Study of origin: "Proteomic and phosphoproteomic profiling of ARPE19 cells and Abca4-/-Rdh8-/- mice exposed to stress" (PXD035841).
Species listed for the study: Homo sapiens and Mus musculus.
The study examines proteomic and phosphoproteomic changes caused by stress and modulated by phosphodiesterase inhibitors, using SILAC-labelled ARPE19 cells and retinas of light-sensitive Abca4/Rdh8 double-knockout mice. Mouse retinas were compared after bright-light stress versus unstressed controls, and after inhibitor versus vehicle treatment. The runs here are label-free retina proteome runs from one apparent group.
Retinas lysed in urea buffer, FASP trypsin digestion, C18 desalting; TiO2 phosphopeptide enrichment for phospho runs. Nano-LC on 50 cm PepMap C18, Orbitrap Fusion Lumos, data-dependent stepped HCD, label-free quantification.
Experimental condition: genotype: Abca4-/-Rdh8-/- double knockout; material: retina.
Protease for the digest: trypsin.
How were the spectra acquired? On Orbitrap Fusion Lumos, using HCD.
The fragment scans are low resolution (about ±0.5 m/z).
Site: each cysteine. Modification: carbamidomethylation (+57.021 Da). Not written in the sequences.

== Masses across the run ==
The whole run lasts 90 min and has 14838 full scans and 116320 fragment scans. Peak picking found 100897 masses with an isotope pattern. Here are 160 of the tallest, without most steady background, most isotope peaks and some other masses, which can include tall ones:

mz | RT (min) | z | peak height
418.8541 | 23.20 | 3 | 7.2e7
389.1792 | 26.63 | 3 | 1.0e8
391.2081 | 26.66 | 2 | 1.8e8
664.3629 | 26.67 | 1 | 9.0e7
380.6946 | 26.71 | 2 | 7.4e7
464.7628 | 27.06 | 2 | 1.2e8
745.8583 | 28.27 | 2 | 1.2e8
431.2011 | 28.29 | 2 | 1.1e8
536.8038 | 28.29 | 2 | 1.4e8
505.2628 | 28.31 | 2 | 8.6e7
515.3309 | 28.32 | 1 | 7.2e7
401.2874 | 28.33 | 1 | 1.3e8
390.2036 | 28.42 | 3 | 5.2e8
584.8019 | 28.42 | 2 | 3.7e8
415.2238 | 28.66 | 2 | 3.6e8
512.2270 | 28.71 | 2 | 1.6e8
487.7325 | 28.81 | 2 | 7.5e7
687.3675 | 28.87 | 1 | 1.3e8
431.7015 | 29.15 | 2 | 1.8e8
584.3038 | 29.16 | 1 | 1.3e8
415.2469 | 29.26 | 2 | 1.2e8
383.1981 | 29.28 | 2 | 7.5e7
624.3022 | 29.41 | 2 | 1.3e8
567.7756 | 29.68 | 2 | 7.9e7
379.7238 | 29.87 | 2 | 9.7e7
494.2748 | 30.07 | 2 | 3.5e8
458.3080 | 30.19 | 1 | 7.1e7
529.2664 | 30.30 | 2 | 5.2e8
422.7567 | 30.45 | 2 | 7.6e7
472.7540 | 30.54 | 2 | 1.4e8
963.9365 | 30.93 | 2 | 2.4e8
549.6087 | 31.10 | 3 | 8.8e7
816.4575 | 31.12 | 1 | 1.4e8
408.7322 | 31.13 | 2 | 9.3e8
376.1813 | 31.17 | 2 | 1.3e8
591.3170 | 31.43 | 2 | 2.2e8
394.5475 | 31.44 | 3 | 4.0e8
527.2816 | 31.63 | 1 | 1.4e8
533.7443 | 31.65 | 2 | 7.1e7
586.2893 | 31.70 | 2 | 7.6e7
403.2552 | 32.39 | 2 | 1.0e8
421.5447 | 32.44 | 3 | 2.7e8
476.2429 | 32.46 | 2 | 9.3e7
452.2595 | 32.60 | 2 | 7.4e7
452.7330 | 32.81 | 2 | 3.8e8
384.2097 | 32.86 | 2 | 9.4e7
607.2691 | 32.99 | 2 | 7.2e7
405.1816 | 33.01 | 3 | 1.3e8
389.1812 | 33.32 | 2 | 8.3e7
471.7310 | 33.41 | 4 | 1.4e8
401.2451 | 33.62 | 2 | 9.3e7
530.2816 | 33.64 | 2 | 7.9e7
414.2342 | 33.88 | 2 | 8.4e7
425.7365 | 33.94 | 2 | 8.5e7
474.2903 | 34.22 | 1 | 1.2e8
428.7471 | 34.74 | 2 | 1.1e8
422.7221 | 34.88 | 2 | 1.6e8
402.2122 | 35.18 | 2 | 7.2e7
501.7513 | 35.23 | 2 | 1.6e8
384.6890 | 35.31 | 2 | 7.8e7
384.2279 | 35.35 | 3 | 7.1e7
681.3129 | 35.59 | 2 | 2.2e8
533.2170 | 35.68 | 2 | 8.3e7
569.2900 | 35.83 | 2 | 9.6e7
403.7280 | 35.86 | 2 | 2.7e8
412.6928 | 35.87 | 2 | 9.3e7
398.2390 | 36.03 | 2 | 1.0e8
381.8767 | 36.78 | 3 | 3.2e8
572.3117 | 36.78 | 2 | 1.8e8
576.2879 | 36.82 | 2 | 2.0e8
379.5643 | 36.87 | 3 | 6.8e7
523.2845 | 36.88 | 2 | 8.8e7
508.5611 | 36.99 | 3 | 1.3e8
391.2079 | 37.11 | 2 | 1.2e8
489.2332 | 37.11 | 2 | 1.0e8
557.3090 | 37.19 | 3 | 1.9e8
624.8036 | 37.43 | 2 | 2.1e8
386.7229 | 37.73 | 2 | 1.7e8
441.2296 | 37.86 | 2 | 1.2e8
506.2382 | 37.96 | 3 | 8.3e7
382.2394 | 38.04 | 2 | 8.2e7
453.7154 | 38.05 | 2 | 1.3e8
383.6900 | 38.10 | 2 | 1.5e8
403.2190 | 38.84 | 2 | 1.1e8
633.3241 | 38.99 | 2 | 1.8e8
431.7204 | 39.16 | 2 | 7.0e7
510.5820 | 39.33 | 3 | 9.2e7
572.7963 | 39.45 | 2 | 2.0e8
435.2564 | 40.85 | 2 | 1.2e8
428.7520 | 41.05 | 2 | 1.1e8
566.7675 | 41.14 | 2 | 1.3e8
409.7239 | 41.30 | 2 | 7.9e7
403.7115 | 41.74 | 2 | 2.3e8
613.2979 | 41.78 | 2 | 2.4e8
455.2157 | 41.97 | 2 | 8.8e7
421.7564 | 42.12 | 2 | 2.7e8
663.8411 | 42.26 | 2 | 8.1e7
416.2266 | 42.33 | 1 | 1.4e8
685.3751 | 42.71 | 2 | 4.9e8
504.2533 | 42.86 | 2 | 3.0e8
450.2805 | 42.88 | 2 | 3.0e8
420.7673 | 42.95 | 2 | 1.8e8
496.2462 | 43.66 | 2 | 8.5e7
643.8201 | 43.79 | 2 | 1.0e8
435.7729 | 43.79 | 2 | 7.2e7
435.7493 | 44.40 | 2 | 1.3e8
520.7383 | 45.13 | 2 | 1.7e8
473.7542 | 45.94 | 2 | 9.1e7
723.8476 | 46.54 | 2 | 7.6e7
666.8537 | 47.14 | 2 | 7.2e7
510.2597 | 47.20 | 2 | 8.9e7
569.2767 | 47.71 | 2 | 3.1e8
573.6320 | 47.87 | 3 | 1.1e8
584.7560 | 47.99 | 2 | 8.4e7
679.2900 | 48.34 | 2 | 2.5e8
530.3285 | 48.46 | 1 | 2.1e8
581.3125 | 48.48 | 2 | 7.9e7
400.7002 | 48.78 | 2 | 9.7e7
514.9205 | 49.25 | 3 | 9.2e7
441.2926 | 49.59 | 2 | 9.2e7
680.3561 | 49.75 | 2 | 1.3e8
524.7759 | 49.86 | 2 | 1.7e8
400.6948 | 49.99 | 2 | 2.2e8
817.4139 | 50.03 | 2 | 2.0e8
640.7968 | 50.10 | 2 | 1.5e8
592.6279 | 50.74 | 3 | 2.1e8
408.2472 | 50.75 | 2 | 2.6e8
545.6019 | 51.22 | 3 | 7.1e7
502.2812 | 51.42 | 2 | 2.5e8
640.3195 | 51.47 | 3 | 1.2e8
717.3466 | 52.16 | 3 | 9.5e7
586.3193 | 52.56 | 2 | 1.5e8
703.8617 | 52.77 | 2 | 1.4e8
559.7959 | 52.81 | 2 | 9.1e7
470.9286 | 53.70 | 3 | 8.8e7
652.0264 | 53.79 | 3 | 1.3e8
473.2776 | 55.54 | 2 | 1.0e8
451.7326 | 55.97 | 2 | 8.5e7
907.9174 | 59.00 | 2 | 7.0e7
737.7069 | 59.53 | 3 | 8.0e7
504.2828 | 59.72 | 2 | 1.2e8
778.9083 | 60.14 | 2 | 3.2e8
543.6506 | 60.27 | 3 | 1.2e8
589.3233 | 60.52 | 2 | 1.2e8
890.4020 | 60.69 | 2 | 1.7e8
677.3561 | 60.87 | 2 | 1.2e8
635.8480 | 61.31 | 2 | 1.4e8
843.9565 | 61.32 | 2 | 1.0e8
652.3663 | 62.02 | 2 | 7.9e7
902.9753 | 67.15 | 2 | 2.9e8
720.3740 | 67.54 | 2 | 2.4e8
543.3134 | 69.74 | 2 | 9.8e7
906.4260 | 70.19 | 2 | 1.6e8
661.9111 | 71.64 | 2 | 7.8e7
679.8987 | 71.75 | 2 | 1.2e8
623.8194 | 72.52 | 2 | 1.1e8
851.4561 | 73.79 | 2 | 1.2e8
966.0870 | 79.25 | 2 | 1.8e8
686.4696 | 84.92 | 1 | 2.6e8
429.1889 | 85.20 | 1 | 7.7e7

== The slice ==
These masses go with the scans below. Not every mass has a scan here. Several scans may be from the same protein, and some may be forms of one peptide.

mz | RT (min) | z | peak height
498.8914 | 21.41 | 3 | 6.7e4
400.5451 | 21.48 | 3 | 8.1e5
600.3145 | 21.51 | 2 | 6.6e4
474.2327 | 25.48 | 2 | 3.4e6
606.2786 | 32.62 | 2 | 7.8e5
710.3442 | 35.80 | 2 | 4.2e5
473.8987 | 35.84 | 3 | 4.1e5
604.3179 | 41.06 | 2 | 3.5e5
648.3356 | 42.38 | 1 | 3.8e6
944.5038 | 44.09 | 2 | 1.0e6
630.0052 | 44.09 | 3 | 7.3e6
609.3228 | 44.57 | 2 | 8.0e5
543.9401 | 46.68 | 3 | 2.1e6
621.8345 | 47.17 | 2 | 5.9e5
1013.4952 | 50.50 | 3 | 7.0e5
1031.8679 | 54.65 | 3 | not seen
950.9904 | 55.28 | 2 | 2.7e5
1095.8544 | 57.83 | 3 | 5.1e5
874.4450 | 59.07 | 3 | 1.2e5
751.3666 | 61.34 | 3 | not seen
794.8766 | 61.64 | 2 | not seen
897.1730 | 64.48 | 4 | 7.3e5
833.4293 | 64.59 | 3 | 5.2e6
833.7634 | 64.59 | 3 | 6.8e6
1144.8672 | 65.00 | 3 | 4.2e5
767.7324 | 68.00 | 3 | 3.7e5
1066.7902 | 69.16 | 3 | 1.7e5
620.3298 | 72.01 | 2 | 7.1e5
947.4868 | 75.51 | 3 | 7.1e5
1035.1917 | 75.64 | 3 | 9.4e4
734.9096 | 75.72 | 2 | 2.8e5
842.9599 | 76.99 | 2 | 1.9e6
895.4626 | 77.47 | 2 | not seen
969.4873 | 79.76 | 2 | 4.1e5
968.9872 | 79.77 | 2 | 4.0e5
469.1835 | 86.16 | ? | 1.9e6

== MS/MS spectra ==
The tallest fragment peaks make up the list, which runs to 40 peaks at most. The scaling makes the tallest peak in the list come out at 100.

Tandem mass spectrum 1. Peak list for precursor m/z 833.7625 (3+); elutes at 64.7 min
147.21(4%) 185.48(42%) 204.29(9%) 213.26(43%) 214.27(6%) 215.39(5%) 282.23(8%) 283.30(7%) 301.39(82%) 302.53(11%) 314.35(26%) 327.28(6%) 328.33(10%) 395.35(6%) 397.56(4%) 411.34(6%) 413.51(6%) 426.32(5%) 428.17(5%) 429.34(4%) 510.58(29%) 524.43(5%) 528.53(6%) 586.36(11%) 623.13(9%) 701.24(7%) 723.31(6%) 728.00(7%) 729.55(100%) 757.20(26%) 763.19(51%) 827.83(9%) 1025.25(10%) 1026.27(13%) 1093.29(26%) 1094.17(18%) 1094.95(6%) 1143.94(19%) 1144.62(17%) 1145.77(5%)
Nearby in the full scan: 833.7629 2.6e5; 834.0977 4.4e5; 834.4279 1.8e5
Suggested sequence: VLTPTQVMNRPSSISWDGLDPGK at M+1
Estimated probability: 30%
Competing matches: another sequence or form - 70%
From: Phosphatidylethanolamine-binding protein 1 (Pebp1, P70296), if the peptide is right
Peak annotations: {"y(1)": 147.21, "y(2)": 204.29, "y(3)": 301.39, "y(6)": 586.36, "y(20)^2+": 1093.29, "y(21)^2+": 1143.94, "b(2)": 213.26, "b(3)": 314.35, "b(4)": 411.34, "b(14)^2+": 763.19, "a(2)": 185.48, "p-18^3+": 827.83}

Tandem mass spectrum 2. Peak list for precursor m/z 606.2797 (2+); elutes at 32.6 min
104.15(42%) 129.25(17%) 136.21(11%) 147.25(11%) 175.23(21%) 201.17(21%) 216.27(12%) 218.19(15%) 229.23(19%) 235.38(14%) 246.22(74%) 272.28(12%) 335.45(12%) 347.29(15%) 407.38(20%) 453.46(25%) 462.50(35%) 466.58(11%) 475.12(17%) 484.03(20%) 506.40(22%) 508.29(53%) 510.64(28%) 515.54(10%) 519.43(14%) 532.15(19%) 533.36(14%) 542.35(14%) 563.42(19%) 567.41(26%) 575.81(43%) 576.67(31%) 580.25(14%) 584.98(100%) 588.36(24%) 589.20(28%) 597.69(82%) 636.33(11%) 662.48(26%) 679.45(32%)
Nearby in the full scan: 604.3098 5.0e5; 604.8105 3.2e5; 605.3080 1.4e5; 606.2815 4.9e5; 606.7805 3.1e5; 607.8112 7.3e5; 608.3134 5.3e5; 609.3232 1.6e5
Suggested sequence: MNTGEK(+43.01)TTMR
Estimated probability: 90%
Competing matches: none in contention
From: Syntaxin-binding protein 1 (Stxbp1, O08599)
Peak annotations: {"y(1)": 175.23, "y(3)": 407.38, "y(4)": 508.29, "y(5)": 679.45, "y(8)^2+": 484.03, "b(2)": 246.22, "b(3)": 347.29, "b(2)-17": 229.23, "a(2)": 218.19, "p-18^2+": 597.69}

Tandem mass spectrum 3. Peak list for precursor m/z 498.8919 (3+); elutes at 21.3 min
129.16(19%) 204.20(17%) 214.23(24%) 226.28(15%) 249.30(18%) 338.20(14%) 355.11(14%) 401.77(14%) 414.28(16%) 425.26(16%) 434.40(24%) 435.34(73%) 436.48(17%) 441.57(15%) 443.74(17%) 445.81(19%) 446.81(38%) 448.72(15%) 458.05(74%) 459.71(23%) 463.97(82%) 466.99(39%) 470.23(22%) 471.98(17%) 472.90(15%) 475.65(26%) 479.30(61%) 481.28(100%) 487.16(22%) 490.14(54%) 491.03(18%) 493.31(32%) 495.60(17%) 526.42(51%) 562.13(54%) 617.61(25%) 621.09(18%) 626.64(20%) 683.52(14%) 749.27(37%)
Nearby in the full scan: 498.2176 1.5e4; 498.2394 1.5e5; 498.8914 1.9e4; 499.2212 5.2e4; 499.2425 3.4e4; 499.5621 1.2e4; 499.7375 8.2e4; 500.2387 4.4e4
Suggested sequence: ENEATTAEHNHNK
Estimated probability: 98%
Competing matches: none in contention
From: BTB/POZ domain-containing protein 8 (Btbd8, D3YUB6)
Peak annotations: {"y(7)^2+": 425.26, "y(8)^2+": 475.65, "y(9)^2+": 526.42, "y(10)^2+": 562.13, "y(11)^2+": 626.64, "y(12)^2+": 683.52, "y(1)-18": 129.16, "b(3)-18": 355.11, "p-18^3+": 493.31}

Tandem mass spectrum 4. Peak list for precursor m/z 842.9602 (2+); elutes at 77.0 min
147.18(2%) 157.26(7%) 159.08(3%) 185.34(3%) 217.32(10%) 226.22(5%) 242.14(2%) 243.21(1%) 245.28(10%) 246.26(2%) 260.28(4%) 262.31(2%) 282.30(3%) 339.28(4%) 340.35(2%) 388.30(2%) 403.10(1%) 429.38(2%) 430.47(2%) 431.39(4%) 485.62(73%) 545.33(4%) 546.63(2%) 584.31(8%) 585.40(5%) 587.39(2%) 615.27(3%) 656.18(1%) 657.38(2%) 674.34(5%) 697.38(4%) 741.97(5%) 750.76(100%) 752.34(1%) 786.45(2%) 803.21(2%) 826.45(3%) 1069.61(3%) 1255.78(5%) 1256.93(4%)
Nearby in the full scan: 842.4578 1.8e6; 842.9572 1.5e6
Suggested sequence: ALPFWNEEIVPQIK at M+1
Estimated probability: 90%
Competing matches: none in contention
From: Phosphoglycerate mutase 1 (Pgam1, Q9DBJ1) (or a close relative)
Peak annotations: {"y(1)": 147.18, "y(2)": 260.28, "y(3)": 388.30, "y(4)": 485.62, "y(5)": 584.31, "y(6)": 697.38, "y(7)": 826.45, "y(9)": 1069.61, "y(10)": 1255.78, "y(12)^2+": 750.76, "b(2)": 185.34, "b(3)": 282.30, "b(4)": 429.38, "b(5)": 615.27, "y(2)-18": 242.14, "a(2)": 157.26, "a(5)": 587.39, "imm. W": 159.08, "y(10) M+1": 1256.93}

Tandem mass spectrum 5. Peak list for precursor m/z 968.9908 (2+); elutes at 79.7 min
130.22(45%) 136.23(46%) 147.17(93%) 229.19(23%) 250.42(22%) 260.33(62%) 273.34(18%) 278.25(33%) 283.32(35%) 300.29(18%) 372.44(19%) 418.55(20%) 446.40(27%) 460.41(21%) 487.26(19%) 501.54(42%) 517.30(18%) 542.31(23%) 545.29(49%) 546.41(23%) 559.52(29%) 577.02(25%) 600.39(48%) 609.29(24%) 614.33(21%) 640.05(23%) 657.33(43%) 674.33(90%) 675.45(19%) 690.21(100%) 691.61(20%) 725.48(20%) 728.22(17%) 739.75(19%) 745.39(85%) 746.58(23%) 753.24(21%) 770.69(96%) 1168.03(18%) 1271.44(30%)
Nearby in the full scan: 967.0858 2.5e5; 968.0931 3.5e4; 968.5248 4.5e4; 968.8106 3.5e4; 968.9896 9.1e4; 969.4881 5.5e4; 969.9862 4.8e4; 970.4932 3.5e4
Suggested sequence: LDSGQVGLYPANYVEAIQ
Estimated probability: 99%
Competing matches: none in contention
From: Protein kinase C and casein kinase substrate in neurons protein 2 (Pacsin2, Q9WVE8)
Peak annotations: {"y(1)": 147.17, "y(2)": 260.33, "y(4)": 460.41, "y(5)": 559.52, "b(2)": 229.19, "b(5)": 501.54, "b(6)": 600.39, "b(7)": 657.33, "b(8)": 770.69, "y(5)-17": 542.31, "imm. Y": 136.23}

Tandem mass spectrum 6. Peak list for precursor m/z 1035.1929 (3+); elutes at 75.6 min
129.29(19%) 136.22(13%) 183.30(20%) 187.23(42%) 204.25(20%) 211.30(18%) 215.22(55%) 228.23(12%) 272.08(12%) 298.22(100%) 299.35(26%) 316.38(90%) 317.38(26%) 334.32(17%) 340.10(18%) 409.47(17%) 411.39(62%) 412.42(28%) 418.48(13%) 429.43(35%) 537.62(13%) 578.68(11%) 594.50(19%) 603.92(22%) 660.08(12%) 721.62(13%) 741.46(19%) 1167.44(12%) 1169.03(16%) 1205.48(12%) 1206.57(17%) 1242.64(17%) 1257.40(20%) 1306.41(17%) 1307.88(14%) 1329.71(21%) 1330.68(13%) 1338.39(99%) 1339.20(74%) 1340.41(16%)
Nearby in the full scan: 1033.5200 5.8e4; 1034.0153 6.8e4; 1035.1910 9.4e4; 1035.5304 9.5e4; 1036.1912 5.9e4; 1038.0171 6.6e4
Suggested sequence: DVTLPLEAERPLVTDM(+15.99)TPSLETEMTLGK at M+1
Estimated probability: 35%
Competing matches: another sequence or form - 65%
From: Microtubule-associated protein 4 (Map4, P27546), if the peptide is right
Peak annotations: {"y(2)": 204.25, "y(4)": 418.48, "y(6)^2+": 340.10, "y(11)": 1205.48, "b(2)": 215.22, "b(3)": 316.38, "b(4)": 429.43, "y(1)-18": 129.29, "b(3)-18": 298.22, "b(4)-18": 411.39, "a(2)": 187.23}

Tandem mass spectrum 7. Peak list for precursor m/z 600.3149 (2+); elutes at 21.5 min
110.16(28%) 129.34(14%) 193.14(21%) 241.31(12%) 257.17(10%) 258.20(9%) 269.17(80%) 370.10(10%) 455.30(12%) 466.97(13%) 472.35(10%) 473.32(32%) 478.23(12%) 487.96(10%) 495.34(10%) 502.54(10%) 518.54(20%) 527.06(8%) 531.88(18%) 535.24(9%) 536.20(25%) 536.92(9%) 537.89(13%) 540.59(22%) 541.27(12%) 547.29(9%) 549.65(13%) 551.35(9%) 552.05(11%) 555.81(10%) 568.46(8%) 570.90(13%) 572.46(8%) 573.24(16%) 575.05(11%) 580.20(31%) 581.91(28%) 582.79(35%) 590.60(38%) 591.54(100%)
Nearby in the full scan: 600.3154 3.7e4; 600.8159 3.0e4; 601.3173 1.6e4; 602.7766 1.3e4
Suggested sequence: HMTTAGKPTQK
Estimated probability: 99%
Competing matches: none in contention
From: Recoverin (Rcvrn, P34057)
Peak annotations: {"y(4)": 473.32, "y(10)^2+": 531.88, "b(2)": 269.17, "b(3)": 370.10, "y(2)-18": 257.17, "y(4)-18": 455.30, "p-18^2+": 591.54}

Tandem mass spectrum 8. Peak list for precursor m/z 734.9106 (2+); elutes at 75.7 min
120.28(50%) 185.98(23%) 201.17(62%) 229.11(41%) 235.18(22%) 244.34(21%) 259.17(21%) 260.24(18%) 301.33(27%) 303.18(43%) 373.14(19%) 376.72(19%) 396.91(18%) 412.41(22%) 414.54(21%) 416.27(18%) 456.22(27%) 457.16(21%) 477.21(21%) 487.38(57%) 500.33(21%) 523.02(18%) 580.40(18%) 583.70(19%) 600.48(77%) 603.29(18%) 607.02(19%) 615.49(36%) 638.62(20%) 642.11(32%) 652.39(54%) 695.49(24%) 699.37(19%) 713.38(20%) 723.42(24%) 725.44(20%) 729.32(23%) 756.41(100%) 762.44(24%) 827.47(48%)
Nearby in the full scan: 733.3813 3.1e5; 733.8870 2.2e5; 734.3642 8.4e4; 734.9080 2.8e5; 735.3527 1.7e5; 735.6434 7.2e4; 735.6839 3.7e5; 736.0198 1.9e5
Suggested sequence: DLGQDLAGVIAIQR
Estimated probability: 99%
Competing matches: none in contention
From: Spectrin beta chain, erythrocytic (Sptb, P15508)
Peak annotations: {"y(2)": 303.18, "y(3)": 416.27, "y(4)": 487.38, "y(5)": 600.48, "y(6)": 699.37, "y(7)": 756.41, "y(8)": 827.47, "b(2)": 229.11, "b(6)": 642.11, "b(7)": 713.38, "a(2)": 201.17}

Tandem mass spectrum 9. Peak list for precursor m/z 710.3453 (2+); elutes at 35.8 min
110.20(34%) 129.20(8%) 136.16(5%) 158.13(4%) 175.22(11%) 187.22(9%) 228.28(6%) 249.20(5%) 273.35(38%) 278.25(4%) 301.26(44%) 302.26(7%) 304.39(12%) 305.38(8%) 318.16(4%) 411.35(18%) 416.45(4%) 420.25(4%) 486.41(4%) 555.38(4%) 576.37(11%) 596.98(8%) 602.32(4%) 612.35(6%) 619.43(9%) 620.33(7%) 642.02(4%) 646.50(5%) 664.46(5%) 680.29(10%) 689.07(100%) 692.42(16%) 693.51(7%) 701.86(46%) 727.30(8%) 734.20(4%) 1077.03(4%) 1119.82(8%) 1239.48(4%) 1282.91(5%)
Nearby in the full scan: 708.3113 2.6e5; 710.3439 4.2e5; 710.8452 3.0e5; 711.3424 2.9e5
Suggested sequence: HYQGTVDK(+43.01)LCR
Estimated probability: 85%
Competing matches: another sequence or form - 15%
From: Syntaxin-binding protein 1 (Stxbp1, O08599)
Peak annotations: {"y(1)": 175.22, "y(4)": 619.43, "y(10)^2+": 642.02, "b(2)": 301.26, "b(4)": 486.41, "y(1)-17": 158.13, "y(2)-17": 318.16, "y(4)-17": 602.32, "b(3)-18": 411.35, "a(2)": 273.35, "imm. Y": 136.16}

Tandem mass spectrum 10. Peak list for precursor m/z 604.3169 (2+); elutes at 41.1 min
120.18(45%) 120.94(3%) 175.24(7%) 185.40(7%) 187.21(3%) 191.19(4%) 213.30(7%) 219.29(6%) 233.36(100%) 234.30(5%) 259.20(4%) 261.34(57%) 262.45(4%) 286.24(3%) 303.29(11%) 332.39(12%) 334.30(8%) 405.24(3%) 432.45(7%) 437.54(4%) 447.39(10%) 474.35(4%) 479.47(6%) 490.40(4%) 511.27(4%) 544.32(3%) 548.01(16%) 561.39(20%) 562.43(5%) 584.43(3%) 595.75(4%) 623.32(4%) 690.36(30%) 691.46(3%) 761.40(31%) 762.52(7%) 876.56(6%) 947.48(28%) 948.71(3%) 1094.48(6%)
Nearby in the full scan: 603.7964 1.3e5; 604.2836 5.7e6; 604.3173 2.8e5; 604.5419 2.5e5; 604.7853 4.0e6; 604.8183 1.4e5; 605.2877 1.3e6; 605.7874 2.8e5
Suggested sequence: no peptide assigned

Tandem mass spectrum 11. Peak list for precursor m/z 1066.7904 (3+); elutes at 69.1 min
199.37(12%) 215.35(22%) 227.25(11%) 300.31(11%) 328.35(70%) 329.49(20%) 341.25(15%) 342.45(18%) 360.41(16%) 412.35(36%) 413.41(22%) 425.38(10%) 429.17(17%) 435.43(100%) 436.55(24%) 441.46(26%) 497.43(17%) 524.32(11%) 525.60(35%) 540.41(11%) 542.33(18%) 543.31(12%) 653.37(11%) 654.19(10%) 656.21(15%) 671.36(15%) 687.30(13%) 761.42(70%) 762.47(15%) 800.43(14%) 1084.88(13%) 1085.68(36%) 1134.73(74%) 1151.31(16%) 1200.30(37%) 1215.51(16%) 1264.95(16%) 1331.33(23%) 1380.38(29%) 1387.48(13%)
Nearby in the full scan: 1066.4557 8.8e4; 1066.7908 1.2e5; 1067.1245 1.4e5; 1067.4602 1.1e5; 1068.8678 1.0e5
Suggested sequence: unidentified

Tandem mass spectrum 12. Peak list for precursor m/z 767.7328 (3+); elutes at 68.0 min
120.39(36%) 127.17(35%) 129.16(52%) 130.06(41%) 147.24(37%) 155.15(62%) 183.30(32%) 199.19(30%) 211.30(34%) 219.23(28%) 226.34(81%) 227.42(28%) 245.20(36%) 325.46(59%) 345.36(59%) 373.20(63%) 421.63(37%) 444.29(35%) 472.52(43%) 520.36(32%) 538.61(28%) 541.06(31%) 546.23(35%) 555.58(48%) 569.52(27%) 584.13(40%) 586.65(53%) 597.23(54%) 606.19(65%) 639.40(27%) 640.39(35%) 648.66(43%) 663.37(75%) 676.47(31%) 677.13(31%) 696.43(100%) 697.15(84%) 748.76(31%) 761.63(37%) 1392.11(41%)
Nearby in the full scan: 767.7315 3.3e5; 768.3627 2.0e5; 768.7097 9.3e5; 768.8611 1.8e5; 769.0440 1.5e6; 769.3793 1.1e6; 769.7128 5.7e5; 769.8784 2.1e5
Suggested sequence: GPAFVNPLIPENKEEEELFK at M+1
Estimated probability: 80%
Competing matches: another sequence or form - 20%
From: Acyl-coenzyme A thioesterase 9, mitochondrial (Acot9, Q9R0X4), if the peptide is right
Peak annotations: {"y(1)": 147.24, "y(11)": 1392.11, "y(11)^2+": 696.43, "y(19)^3+": 748.76, "b(2)": 155.15, "b(3)": 226.34, "b(4)": 373.20, "b(5)": 472.52, "b(6)": 586.65, "b(6)-17": 569.52, "a(2)": 127.17, "p-18^3+": 761.63, "imm. F": 120.39}

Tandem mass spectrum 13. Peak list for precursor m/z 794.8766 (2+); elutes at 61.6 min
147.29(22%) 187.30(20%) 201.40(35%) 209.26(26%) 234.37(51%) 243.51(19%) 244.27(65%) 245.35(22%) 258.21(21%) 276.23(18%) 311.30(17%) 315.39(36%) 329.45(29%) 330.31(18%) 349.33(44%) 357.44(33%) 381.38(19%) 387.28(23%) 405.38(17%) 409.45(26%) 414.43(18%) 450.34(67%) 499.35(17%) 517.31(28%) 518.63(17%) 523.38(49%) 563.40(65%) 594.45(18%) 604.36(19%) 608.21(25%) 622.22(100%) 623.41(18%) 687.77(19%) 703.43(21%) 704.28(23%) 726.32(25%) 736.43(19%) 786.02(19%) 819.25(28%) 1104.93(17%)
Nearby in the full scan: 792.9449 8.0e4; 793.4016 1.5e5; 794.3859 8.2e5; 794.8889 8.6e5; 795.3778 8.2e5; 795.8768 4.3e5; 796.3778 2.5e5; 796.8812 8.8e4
Suggested sequence: GEGLQEGVDWLQ(+0.98)EK
Estimated probability: 95%
Competing matches: none in contention
From: Isoform 2 of ADP-ribosylation factor-like protein 6 (Arl6, O88848-2) (or a close relative)
Peak annotations: {"y(1)": 147.29, "y(2)": 276.23, "y(3)": 405.38, "y(4)": 518.63, "y(5)": 704.28, "b(2)": 187.30, "b(3)": 244.27, "b(4)": 357.44, "y(2)-18": 258.21, "y(3)-18": 387.28, "a(4)": 329.45, "p-18^2+": 786.02}

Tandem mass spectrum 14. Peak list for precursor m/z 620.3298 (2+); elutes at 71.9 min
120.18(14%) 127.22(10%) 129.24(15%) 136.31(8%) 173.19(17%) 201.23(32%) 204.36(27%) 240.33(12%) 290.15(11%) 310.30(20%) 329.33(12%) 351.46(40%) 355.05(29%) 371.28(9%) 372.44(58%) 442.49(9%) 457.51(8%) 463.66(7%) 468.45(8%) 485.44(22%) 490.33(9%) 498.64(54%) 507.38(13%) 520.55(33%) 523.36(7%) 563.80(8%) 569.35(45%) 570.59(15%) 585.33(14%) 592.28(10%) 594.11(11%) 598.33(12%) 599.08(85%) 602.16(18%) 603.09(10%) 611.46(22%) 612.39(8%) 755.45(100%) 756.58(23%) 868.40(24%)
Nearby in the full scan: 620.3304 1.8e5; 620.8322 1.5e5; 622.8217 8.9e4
Suggested sequence: AEK(+43.01)IWAFFGK
Estimated probability: 90%
Competing matches: none in contention
From: Recoverin (Rcvrn, P34057)
Peak annotations: {"y(2)": 204.36, "y(3)": 351.46, "y(4)": 498.64, "y(5)": 569.35, "y(6)": 755.45, "y(7)": 868.40, "y(8)^2+": 520.55, "b(2)": 201.23, "b(3)": 372.44, "b(4)": 485.44, "y(1)-18": 129.24, "b(4)-17": 468.45, "a(2)": 173.19, "a(4)": 457.51, "p-18^2+": 611.46, "imm. F": 120.18, "y(6) M+1": 756.58}

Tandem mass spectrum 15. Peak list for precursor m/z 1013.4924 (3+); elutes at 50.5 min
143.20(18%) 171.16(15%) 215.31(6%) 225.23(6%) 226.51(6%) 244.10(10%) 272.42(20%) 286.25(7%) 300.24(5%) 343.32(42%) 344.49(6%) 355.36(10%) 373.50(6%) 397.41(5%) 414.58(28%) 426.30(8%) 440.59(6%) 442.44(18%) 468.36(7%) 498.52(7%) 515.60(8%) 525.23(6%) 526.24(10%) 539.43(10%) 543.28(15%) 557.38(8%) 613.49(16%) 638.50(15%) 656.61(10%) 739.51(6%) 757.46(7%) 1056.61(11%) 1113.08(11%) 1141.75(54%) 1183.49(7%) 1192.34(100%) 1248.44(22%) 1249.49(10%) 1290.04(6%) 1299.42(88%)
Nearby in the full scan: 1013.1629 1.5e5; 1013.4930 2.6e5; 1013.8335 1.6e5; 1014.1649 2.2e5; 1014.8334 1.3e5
Suggested sequence: AVDGVTLTGIN(+0.98)QTGDQSGQNKPGSVSSYEK
Estimated probability: 25%
Competing matches: AVDGVTLTGINQTGDQSGQN(+0.98)KPGSVSSYEK - 20%; AVDGVTLTGINQ(+0.98)TGDQSGQNKPGSVSSYEK - 15%; AVDGVTLTGINQTGDQSGQ(+0.98)NKPGSVSSYEK - 10%; another sequence or form - 30%
Same sequence; the site is what is uncertain.
From: a variant or close relative of Protein kinase C and casein kinase substrate in neurons protein 2 (Pacsin2, Q9WVE8), if the peptide is right
Peak annotations (best match): {"y(4)": 526.24, "y(5)": 613.49, "y(20)^2+": 1056.61, "y(21)^2+": 1113.08, "y(22)^2+": 1141.75, "y(23)^2+": 1192.34, "y(25)^2+": 1299.42, "b(2)": 171.16, "b(3)": 286.25, "b(4)": 343.32, "b(5)": 442.44, "b(6)": 543.28, "b(6)^2+": 272.42, "b(7)": 656.61, "b(8)": 757.46, "b(7)-18": 638.50, "b(8)-18": 739.51, "a(2)": 143.20, "b(26)-18^2+ or y(24)^2+": 1248.44}

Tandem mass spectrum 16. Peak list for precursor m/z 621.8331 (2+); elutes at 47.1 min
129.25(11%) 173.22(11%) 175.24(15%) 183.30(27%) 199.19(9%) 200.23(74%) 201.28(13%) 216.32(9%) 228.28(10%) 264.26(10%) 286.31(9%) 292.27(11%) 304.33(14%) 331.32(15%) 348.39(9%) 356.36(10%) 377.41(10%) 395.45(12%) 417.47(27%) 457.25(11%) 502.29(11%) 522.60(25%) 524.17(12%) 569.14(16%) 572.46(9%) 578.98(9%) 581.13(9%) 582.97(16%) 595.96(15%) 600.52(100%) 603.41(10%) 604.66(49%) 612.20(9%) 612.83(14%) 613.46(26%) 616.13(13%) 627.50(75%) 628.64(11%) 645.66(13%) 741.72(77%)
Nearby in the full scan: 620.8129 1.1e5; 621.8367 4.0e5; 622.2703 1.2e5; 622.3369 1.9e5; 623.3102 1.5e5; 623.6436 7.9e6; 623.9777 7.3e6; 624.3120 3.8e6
Suggested sequence: AQMK(+43.01)NPILER
Estimated probability: 90%
Competing matches: none in contention
From: Syntaxin-binding protein 1 (Stxbp1, O08599)
Peak annotations: {"y(1)": 175.24, "y(2)": 304.33, "y(3)": 417.47, "y(5)": 627.50, "y(6)": 741.72, "y(8)^2+": 522.60, "b(2)": 200.23, "b(3)": 331.32, "b(4)": 502.29, "y(2)-18": 286.31, "b(2)-17": 183.30, "p-18^2+": 612.83, "y(5) M+1": 628.64}

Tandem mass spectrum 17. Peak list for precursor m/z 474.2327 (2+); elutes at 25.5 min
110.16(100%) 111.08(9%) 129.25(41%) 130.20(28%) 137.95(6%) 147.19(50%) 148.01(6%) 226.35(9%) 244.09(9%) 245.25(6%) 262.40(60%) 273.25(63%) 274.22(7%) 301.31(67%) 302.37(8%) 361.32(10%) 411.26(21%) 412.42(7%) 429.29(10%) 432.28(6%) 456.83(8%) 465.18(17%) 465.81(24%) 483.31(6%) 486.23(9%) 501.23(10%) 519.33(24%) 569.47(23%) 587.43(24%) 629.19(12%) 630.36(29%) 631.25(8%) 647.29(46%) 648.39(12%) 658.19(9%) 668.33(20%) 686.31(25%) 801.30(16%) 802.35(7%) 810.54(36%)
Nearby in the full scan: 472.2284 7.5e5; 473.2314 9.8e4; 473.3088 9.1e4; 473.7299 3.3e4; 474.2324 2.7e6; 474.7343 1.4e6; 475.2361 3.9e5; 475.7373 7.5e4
Relative to scan 9, this peptide measures about 472.23 Da lighter. Recurring here: scan 9's b(2) and b(4). Moved by the same mass: scan 9's y(4) to 147.19 (y(1) here).
Suggested sequence: HYQGTVDK
Estimated probability: 99%
Competing matches: none in contention
From: Syntaxin-binding protein 1 (Stxbp1, O08599)
Peak annotations: {"y(1)": 147.19, "y(2)": 262.40, "y(3)": 361.32, "y(5)": 519.33, "y(6)": 647.29, "y(7)": 810.54, "b(2)": 301.31, "b(3)": 429.29, "b(4)": 486.23, "b(5)": 587.43, "b(6)": 686.31, "b(7)": 801.30, "y(1)-18": 129.25, "y(6)-17": 630.36, "b(3)-18": 411.26, "b(5)-18": 569.47, "b(6)-18": 668.33, "a(2)": 273.25, "p-18^2+": 465.18, "y(6)-17 M+1": 631.25, "y(6) M+1": 648.39, "b(7) M+1": 802.35}

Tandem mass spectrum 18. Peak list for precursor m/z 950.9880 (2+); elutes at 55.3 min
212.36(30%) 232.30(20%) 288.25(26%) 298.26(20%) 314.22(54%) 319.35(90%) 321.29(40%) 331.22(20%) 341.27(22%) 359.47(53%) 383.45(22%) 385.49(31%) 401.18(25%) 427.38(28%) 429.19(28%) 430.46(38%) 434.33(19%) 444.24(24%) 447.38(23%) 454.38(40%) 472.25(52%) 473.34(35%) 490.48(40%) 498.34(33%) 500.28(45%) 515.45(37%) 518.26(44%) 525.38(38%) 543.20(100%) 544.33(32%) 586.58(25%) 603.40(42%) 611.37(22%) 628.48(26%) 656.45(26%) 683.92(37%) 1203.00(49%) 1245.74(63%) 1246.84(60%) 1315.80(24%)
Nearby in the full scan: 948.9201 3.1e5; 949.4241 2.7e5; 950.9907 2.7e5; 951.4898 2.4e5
Suggested sequence: ASAELALGENNEVLK(+43.01)SGR
Estimated probability: 40%
Competing matches: another sequence or form - 60%
From: Aspartate aminotransferase, mitochondrial (Got2, P05202), if the peptide is right
Peak annotations: {"y(2)": 232.30, "y(3)": 319.35, "y(4)": 490.48, "y(5)": 603.40, "y(11)": 1245.74, "b(4)": 359.47, "b(5)": 472.25, "b(6)": 543.20, "b(7)": 656.45, "b(3)-18": 212.36, "b(4)-18": 341.27, "b(5)-18": 454.38, "b(6)-18": 525.38, "a(4)": 331.22, "a(5)": 444.24, "a(7)": 628.48, "b(6) M+1": 544.33, "y(11) M+1": 1246.84}

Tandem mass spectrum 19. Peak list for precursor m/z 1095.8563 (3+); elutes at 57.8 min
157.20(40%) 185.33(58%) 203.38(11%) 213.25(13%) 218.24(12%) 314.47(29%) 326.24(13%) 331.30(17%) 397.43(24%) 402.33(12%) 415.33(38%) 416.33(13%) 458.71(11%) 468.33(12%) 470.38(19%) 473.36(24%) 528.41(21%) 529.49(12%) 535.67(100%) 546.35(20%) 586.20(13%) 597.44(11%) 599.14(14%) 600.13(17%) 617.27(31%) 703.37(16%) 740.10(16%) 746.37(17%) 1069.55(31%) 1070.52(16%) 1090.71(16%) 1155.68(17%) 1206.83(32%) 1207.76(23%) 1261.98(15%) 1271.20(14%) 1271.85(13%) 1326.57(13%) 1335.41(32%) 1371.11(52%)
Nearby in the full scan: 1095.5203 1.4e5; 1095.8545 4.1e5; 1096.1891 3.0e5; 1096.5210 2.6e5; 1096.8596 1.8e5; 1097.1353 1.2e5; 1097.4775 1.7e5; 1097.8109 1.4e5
Suggested sequence: ALETMAEQTTDVVHSPSTDTTPGPDTEAALAK at M+1
Estimated probability: 85%
Competing matches: another sequence or form - 15%
From: Microtubule-associated protein 4 (Map4, P27546)
Peak annotations: {"y(2)": 218.24, "y(3)": 331.30, "y(4)": 402.33, "y(5)": 473.36, "y(7)": 703.37, "y(11)": 1069.55, "y(11)^2+": 535.67, "y(12)^2+": 586.20, "y(13)": 1271.85, "y(23)^2+": 1155.68, "b(2)": 185.33, "b(4)": 415.33, "b(5)": 546.35, "b(6)": 617.27, "b(7)": 746.37, "b(5)-18": 528.41, "a(2)": 157.20, "b(4) M+1": 416.33, "y(11) M+1": 1070.52}

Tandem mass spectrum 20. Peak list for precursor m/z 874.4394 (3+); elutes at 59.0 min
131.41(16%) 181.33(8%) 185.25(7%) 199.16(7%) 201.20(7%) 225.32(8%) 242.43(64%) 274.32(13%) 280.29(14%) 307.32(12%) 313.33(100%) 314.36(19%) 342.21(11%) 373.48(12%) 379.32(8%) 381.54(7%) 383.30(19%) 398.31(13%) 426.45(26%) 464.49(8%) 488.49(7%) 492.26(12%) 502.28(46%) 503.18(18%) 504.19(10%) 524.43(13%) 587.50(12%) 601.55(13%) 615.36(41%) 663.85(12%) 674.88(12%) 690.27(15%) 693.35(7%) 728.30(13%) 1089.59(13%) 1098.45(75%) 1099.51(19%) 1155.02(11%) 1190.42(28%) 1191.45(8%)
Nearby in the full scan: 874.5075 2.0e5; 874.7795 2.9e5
Suggested sequence: no confident match

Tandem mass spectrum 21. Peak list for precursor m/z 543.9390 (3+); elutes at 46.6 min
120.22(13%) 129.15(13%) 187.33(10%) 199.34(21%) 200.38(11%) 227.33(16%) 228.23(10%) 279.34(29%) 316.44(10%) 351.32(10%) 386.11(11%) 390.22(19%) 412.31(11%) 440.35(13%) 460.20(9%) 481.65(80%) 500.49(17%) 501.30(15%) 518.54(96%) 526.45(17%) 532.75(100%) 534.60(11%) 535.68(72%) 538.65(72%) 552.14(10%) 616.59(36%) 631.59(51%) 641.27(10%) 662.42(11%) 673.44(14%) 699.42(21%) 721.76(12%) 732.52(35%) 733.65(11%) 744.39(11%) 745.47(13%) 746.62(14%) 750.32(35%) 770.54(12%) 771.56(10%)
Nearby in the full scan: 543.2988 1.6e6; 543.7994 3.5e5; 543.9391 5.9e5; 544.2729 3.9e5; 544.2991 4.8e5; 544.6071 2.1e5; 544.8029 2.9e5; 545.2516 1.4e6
Suggested sequence: not identified

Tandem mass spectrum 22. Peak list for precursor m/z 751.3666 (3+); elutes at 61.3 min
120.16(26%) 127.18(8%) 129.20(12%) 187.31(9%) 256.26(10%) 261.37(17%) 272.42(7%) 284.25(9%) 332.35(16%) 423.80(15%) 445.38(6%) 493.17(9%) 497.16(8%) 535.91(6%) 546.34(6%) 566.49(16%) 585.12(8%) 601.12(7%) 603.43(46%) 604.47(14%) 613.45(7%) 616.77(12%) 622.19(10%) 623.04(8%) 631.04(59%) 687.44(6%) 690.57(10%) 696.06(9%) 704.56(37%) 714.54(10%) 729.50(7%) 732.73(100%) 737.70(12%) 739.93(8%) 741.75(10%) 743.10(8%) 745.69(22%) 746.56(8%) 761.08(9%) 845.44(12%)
Suggested sequence: KEDDK(+43.01)LTEEEFIEGTLANK
Estimated probability: 35%
Competing matches: K(+43.01)EDDKLTEEEFIEGTLANK - 25%; another sequence or form - 40%
Same sequence; the site is what is uncertain.
From: Recoverin (Rcvrn, P34057), if the peptide is right
Peak annotations (best match): {"y(2)": 261.37, "y(3)": 332.35, "y(4)": 445.38, "y(5)": 546.34, "y(6)": 603.43, "y(7)": 732.73, "y(9)^2+": 497.16, "y(12)^2+": 690.57, "b(3)^2+": 187.31, "b(9)^2+": 566.49, "b(10)^2+": 631.04, "b(11)^2+": 704.56, "b(12)^2+": 761.08, "y(1)-18": 129.20, "y(7)-18": 714.54, "p-18^3+": 745.69, "imm. F": 120.16, "y(6) M+1": 604.47}

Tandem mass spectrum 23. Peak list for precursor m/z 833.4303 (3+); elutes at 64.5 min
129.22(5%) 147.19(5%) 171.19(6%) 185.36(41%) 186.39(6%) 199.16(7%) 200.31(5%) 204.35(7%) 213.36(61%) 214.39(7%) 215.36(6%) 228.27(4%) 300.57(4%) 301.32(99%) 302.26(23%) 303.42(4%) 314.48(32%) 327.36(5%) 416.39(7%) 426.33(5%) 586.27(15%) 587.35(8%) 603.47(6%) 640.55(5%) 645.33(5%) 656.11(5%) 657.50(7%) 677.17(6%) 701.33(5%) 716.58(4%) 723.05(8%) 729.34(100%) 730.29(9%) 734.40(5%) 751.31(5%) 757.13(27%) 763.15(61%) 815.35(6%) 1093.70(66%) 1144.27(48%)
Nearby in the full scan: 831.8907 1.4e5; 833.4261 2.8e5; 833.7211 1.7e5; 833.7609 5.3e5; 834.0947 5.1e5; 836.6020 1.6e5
Suggested sequence: VLTPTQVMNRPSSISWDGLDPGK
Estimated probability: 99%
Competing matches: none in contention
From: Phosphatidylethanolamine-binding protein 1 (Pebp1, P70296)
Peak annotations: {"y(1)": 147.19, "y(2)": 204.35, "y(3)": 301.32, "y(4)": 416.39, "y(15)^2+": 815.35, "y(20)^3+": 729.34, "b(2)": 213.36, "b(3)": 314.48, "b(6)": 640.55, "y(1)-18": 129.22, "y(21)-18^3+": 757.13, "a(2)": 185.36, "b(14)^2+ or y(21)^3+": 763.15}

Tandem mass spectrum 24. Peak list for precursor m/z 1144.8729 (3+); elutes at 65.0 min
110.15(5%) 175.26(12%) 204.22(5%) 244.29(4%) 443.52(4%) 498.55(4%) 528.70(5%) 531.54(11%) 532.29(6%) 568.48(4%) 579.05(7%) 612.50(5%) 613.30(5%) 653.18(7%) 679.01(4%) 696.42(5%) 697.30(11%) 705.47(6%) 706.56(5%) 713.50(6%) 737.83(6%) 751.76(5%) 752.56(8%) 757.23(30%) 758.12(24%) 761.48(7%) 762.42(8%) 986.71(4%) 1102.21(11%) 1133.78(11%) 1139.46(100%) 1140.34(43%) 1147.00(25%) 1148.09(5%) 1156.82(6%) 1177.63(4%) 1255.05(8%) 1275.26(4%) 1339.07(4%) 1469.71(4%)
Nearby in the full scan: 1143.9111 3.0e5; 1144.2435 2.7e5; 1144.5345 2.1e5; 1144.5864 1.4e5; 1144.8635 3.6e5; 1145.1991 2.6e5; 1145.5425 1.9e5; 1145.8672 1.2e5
Suggested sequence: EGSSHNWQHITDQIGMFCFTGLKPEQVER at M+1
Estimated probability: 75%
Competing matches: EGSSHN(+0.98)WQHITDQIGMFCFTGLKPEQVER - 5%; another sequence or form - 20%
From: Aspartate aminotransferase, mitochondrial (Got2, P05202)
Peak annotations (best match): {"y(1)": 175.26, "y(4)": 531.54, "y(6)": 757.23, "y(7)^2+": 443.52, "y(9)^2+": 528.70, "y(10)": 1156.82, "y(10)^2+": 579.05, "b(5)": 498.55, "b(6)": 612.50, "b(12)^2+": 697.30, "imm. H": 110.15}

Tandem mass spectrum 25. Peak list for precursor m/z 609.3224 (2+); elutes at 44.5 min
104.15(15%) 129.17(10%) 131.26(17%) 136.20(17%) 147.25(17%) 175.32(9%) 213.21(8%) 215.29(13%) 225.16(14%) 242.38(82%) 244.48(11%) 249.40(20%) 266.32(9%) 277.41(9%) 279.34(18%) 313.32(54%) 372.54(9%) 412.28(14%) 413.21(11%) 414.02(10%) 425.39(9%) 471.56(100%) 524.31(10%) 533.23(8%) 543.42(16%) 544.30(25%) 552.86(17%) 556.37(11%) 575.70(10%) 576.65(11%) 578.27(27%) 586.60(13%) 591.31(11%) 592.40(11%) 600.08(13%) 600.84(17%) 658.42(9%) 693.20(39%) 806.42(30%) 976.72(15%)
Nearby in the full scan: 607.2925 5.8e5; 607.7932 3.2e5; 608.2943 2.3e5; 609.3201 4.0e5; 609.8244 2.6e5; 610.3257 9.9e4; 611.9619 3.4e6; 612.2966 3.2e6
Suggested sequence: IQAVIDSGVCR
Estimated probability: 90%
Competing matches: none in contention
From: Importin subunit alpha-7 (Kpna6, O35345) (or a close relative)
Peak annotations: {"y(1)": 175.32, "y(5)": 578.27, "y(6)": 693.20, "y(7)": 806.42, "y(9)": 976.72, "y(10)^2+": 552.86, "b(2)": 242.38, "b(3)": 313.32, "b(4)": 412.28, "b(2)-17": 225.16}

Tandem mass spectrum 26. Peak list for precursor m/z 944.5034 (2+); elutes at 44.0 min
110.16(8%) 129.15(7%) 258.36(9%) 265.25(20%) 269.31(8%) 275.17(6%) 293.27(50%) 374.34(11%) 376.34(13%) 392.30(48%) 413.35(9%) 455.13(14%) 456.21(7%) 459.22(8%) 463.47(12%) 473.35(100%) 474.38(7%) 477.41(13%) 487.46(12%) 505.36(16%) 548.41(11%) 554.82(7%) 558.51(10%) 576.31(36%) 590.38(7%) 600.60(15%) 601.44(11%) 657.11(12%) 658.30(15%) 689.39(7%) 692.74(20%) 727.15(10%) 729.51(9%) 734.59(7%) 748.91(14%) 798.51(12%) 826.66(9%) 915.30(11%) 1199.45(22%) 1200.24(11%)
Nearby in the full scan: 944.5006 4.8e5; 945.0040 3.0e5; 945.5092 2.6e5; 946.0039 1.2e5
Suggested sequence: EYVIALHMTTAGKPTQK
Estimated probability: 99%
Competing matches: none in contention
From: Recoverin (Rcvrn, P34057)
Peak annotations: {"y(3)": 376.34, "y(4)": 473.35, "y(6)": 658.30, "y(7)": 729.51, "y(11)": 1199.45, "y(11)^2+": 600.60, "y(12)^2+": 657.11, "y(13)^2+": 692.74, "y(14)^2+": 748.91, "b(2)": 293.27, "b(3)": 392.30, "b(4)": 505.36, "b(5)": 576.31, "b(6)": 689.39, "b(7)": 826.66, "y(1)-18": 129.15, "y(2)-17": 258.36, "b(3)-18": 374.34, "b(4)-18": 487.46, "b(5)-18": 558.51, "a(2)": 265.25, "a(4)": 477.41, "a(5)": 548.41, "a(7) or y(15)^2+": 798.51, "imm. H": 110.16, "y(4) M+1": 474.38}

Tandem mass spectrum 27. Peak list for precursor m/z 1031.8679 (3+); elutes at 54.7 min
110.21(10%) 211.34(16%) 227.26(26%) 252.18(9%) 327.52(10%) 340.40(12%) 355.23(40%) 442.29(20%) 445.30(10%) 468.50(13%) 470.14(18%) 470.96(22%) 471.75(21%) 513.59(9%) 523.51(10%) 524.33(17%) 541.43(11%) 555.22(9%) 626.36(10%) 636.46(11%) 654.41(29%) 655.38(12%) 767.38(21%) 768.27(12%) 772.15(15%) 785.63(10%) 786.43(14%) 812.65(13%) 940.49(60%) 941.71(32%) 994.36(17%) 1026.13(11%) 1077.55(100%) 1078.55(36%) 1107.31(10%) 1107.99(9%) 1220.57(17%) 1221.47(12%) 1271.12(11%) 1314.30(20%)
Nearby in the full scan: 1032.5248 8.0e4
Suggested sequence: IPEQSVLLLHACAHNPTGVDPRPEQWK at M+1
Estimated probability: 25%
Competing matches: IPEQSVLLLHACAHN(+0.98)PTGVDPRPEQWK - 15%; another sequence or form - 60%
From: Aspartate aminotransferase, mitochondrial (Got2, P05202), if the peptide is right
Peak annotations (best match): {"y(7)": 940.49, "y(7)^2+": 470.96, "y(19)^2+": 1107.31, "y(21)^2+": 1220.57, "b(2)": 211.34, "b(3)": 340.40, "b(4)": 468.50, "b(5)": 555.22, "b(6)": 654.41, "b(7)": 767.38, "b(14)^2+": 785.63, "b(14)^3+": 524.33, "b(6)-18": 636.46, "a(6)": 626.36, "imm. H": 110.21, "b(6) M+1": 655.38, "b(7) M+1": 768.27}

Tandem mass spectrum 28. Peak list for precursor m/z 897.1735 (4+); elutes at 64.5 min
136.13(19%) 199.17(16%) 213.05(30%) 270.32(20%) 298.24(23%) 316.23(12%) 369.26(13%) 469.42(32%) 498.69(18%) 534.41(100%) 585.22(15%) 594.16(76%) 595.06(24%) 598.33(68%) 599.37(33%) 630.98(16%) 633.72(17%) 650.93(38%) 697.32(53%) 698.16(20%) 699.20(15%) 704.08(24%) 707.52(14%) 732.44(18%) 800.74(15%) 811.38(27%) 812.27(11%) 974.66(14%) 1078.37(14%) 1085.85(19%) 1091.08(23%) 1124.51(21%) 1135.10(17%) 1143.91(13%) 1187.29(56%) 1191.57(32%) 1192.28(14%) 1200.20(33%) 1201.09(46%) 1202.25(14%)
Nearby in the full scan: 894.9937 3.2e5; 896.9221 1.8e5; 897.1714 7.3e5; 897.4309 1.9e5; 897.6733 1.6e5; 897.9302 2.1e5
Suggested sequence: ESVLQFHPQANIEAHHDSIMNPDYNVEFFR at M+1
Estimated probability: 75%
Competing matches: ESVLQFHPQANIEAHHDSIMNPDYN(+0.98)VEFFR - 5%; another sequence or form - 20%
From: SUMO-activating enzyme subunit 2 (Uba2, Q9Z1F9)
Peak annotations (best match): {"y(3)": 469.42, "y(4)": 598.33, "y(5)": 697.32, "y(6)": 811.38, "y(7)": 974.66, "y(9)^2+": 594.16, "y(10)^2+": 650.93, "b(3)": 316.23, "b(21)^2+": 1200.20, "b(21)^3+": 800.74, "b(2)-18": 199.17, "b(3)-18": 298.24, "imm. Y": 136.13, "y(4) M+1": 599.37, "y(5) M+1": 698.16, "y(6) M+1": 812.27}

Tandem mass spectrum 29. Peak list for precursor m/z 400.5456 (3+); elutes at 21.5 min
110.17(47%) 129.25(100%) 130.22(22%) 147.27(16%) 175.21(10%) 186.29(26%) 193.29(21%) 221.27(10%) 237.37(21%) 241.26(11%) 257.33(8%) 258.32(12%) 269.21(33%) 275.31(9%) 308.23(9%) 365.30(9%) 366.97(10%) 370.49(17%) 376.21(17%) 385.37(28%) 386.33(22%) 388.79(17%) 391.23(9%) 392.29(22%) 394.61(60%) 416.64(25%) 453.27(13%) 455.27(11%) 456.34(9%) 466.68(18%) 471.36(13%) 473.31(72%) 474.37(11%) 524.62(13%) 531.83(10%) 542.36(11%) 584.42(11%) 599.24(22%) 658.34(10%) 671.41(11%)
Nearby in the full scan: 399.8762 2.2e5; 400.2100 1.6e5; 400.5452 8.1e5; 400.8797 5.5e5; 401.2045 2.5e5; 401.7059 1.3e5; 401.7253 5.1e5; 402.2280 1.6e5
Same neutral mass as scan 7, in a different charge state and at about the same time. Shared peaks include scan 7's b(2), y(4) and y(10)^2+.
Suggested sequence: HMTTAGKPTQK
Estimated probability: 99%
Competing matches: none in contention
From: Recoverin (Rcvrn, P34057)
Peak annotations: {"y(1)": 147.27, "y(2)": 275.31, "y(3)": 376.21, "y(4)": 473.31, "y(6)": 658.34, "y(7)^2+": 365.30, "y(9)^2+": 466.68, "y(10)^2+": 531.83, "b(2)": 269.21, "b(4)": 471.36, "b(5)": 542.36, "b(6)": 599.24, "y(1)-18": 129.25, "y(2)-18": 257.33, "b(4)-18": 453.27, "a(2)": 241.26, "p-18^3+": 394.61, "imm. H": 110.17, "y(4) M+1": 474.37}

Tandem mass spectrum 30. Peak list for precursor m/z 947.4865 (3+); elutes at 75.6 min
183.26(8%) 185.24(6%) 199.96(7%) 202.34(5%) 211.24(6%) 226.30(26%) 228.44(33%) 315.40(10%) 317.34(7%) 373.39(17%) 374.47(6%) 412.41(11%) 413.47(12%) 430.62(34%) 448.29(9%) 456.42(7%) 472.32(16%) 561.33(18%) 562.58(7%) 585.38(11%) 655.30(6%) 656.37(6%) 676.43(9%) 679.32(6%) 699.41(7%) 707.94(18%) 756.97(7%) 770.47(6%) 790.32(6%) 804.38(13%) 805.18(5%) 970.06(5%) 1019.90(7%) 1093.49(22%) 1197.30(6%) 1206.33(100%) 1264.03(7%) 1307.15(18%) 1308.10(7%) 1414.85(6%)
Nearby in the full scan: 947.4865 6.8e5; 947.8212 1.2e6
Suggested sequence: no peptide assigned

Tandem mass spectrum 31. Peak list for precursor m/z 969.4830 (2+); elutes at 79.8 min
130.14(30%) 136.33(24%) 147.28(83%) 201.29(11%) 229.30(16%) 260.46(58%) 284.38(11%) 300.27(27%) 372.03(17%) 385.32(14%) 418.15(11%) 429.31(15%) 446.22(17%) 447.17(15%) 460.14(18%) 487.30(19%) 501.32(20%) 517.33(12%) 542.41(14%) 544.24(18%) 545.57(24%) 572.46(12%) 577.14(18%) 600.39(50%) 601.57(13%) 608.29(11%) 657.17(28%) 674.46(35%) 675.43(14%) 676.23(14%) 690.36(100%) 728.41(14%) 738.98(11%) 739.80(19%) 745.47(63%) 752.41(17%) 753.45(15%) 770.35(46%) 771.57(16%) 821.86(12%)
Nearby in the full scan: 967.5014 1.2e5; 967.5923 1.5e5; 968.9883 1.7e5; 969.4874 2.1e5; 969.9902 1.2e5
Suggested sequence: LDSGQVGLYPAN(+0.98)YVEAIQ
Estimated probability: 40%
Competing matches: LDSGQVGLYPANYVEAIQ at M+1 - 40%; another sequence or form - 20%
The 1 Da shift has two readings: isotope or deamidation.
From: Protein kinase C and casein kinase substrate in neurons protein 2 (Pacsin2, Q9WVE8), if the peptide is right
Peak annotations (best match): {"y(1)": 147.28, "y(2)": 260.46, "y(4)": 460.14, "b(2)": 229.30, "b(5)": 501.32, "b(6)": 600.39, "b(7)": 657.17, "b(8)": 770.35, "y(1)-17": 130.14, "y(5)-17": 542.41, "b(8)-18": 752.41, "a(2)": 201.29, "a(6)": 572.46, "imm. Y": 136.33, "b(6) M+1": 601.57}

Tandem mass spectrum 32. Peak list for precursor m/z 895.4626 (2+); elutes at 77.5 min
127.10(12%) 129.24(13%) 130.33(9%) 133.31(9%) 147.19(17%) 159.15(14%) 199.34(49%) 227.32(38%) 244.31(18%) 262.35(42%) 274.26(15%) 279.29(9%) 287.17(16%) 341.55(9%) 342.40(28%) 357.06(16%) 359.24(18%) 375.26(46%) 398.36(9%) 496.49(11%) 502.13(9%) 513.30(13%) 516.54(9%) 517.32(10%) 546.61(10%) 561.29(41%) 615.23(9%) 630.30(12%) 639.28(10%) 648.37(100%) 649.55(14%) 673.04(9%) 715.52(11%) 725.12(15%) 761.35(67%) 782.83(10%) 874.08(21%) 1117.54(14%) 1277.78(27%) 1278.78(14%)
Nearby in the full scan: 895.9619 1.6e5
Suggested sequence: ILDK(+43.01)CNEIISWLDK
Estimated probability: 90%
Competing matches: none in contention
From: Heat shock cognate 71 kDa protein (Hspa8, P63017)
Peak annotations: {"y(1)": 147.19, "y(2)": 262.35, "y(3)": 375.26, "y(4)": 561.29, "y(5)": 648.37, "y(6)": 761.35, "y(9)": 1117.54, "y(10)": 1277.78, "y(10)^2+": 639.28, "y(11)^2+": 725.12, "b(2)": 227.32, "b(3)": 342.40, "b(4)": 513.30, "y(1)-18": 129.24, "y(2)-18": 244.31, "b(4)-17": 496.49, "a(2)": 199.34, "y(5)-18 or y(10)-18^2+": 630.30, "imm. W": 159.15, "y(5) M+1": 649.55, "y(10) M+1": 1278.78}

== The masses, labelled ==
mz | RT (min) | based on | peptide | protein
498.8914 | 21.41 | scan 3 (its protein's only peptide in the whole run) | ENEATTAEHNHNK | Btbd8 (rests on one peptide)
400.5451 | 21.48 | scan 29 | HMTTAGKPTQK | Rcvrn
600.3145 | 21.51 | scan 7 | HMTTAGKPTQK | Rcvrn
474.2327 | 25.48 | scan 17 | HYQGTVDK | Stxbp1
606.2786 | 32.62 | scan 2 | MNTGEK(+43.01)TTMR | Stxbp1
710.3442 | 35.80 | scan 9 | HYQGTVDK(+43.01)LCR | Stxbp1
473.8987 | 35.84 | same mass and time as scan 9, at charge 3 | HYQGTVDK(+43.01)LCR | Stxbp1
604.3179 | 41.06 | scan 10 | no label | -
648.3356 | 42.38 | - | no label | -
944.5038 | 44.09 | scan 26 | EYVIALHMTTAGKPTQK | Rcvrn
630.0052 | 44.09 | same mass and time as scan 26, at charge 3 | EYVIALHMTTAGKPTQK | Rcvrn
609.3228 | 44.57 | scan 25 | IQAVIDSGVCR | Kpna6 (or a close relative)
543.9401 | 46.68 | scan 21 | no label | -
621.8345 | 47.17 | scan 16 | AQMK(+43.01)NPILER | Stxbp1
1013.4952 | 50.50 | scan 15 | AVDGVTLTGIN(+0.98)QTGDQSGQNKPGSVSSYEK (only a guess) | a variant or close relative of Pacsin2, if the peptide is right
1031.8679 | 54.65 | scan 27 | IPEQSVLLLHACAHNPTGVDPRPEQWK at M+1 (only a guess) | Got2, if the peptide is right
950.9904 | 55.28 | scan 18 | ASAELALGENNEVLK(+43.01)SGR (only a guess) | Got2, if the peptide is right
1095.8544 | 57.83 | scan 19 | ALETMAEQTTDVVHSPSTDTTPGPDTEAALAK at M+1 | Map4
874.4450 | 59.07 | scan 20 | no label | -
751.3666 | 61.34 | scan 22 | KEDDK(+43.01)LTEEEFIEGTLANK (only a guess) | Rcvrn, if the peptide is right
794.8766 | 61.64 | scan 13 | GEGLQEGVDWLQ(+0.98)EK | Arl6 (or a close relative)
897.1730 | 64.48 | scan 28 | ESVLQFHPQANIEAHHDSIMNPDYNVEFFR at M+1 (modification uncertain) | Uba2
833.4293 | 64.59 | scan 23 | VLTPTQVMNRPSSISWDGLDPGK | Pebp1
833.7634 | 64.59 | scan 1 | VLTPTQVMNRPSSISWDGLDPGK at M+1 (only a guess) | Pebp1, if the peptide is right
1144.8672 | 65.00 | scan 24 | EGSSHNWQHITDQIGMFCFTGLKPEQVER at M+1 (modification uncertain) | Got2
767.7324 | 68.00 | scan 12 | GPAFVNPLIPENKEEEELFK at M+1 (uncertain) | Acot9, if the peptide is right
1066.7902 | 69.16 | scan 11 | no label | -
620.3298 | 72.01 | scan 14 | AEK(+43.01)IWAFFGK | Rcvrn
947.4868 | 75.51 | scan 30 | no label | -
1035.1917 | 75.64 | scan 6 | DVTLPLEAERPLVTDM(+15.99)TPSLETEMTLGK at M+1 (only a guess) | Map4, if the peptide is right
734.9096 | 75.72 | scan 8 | DLGQDLAGVIAIQR | Sptb
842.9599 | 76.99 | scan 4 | ALPFWNEEIVPQIK at M+1 | Pgam1 (or a close relative)
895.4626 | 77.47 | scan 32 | ILDK(+43.01)CNEIISWLDK | Hspa8
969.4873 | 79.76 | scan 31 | LDSGQVGLYPAN(+0.98)YVEAIQ (only a guess) | Pacsin2, if the peptide is right
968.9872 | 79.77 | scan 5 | LDSGQVGLYPANYVEAIQ | Pacsin2
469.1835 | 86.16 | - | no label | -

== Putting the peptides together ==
- Scans 2, 9, 16 and 17: 4 peptides of Syntaxin-binding protein 1 (Stxbp1, O08599). These scans cover residues 162-171, 316-325 and 357-367 of its 594 residues.
- Scans 7, 14, 26 and 29: 3 peptides of Recoverin (Rcvrn, P34057). These scans cover residues 85-101 and 152-161 of its 202 residues. Scan 22 may belong here too.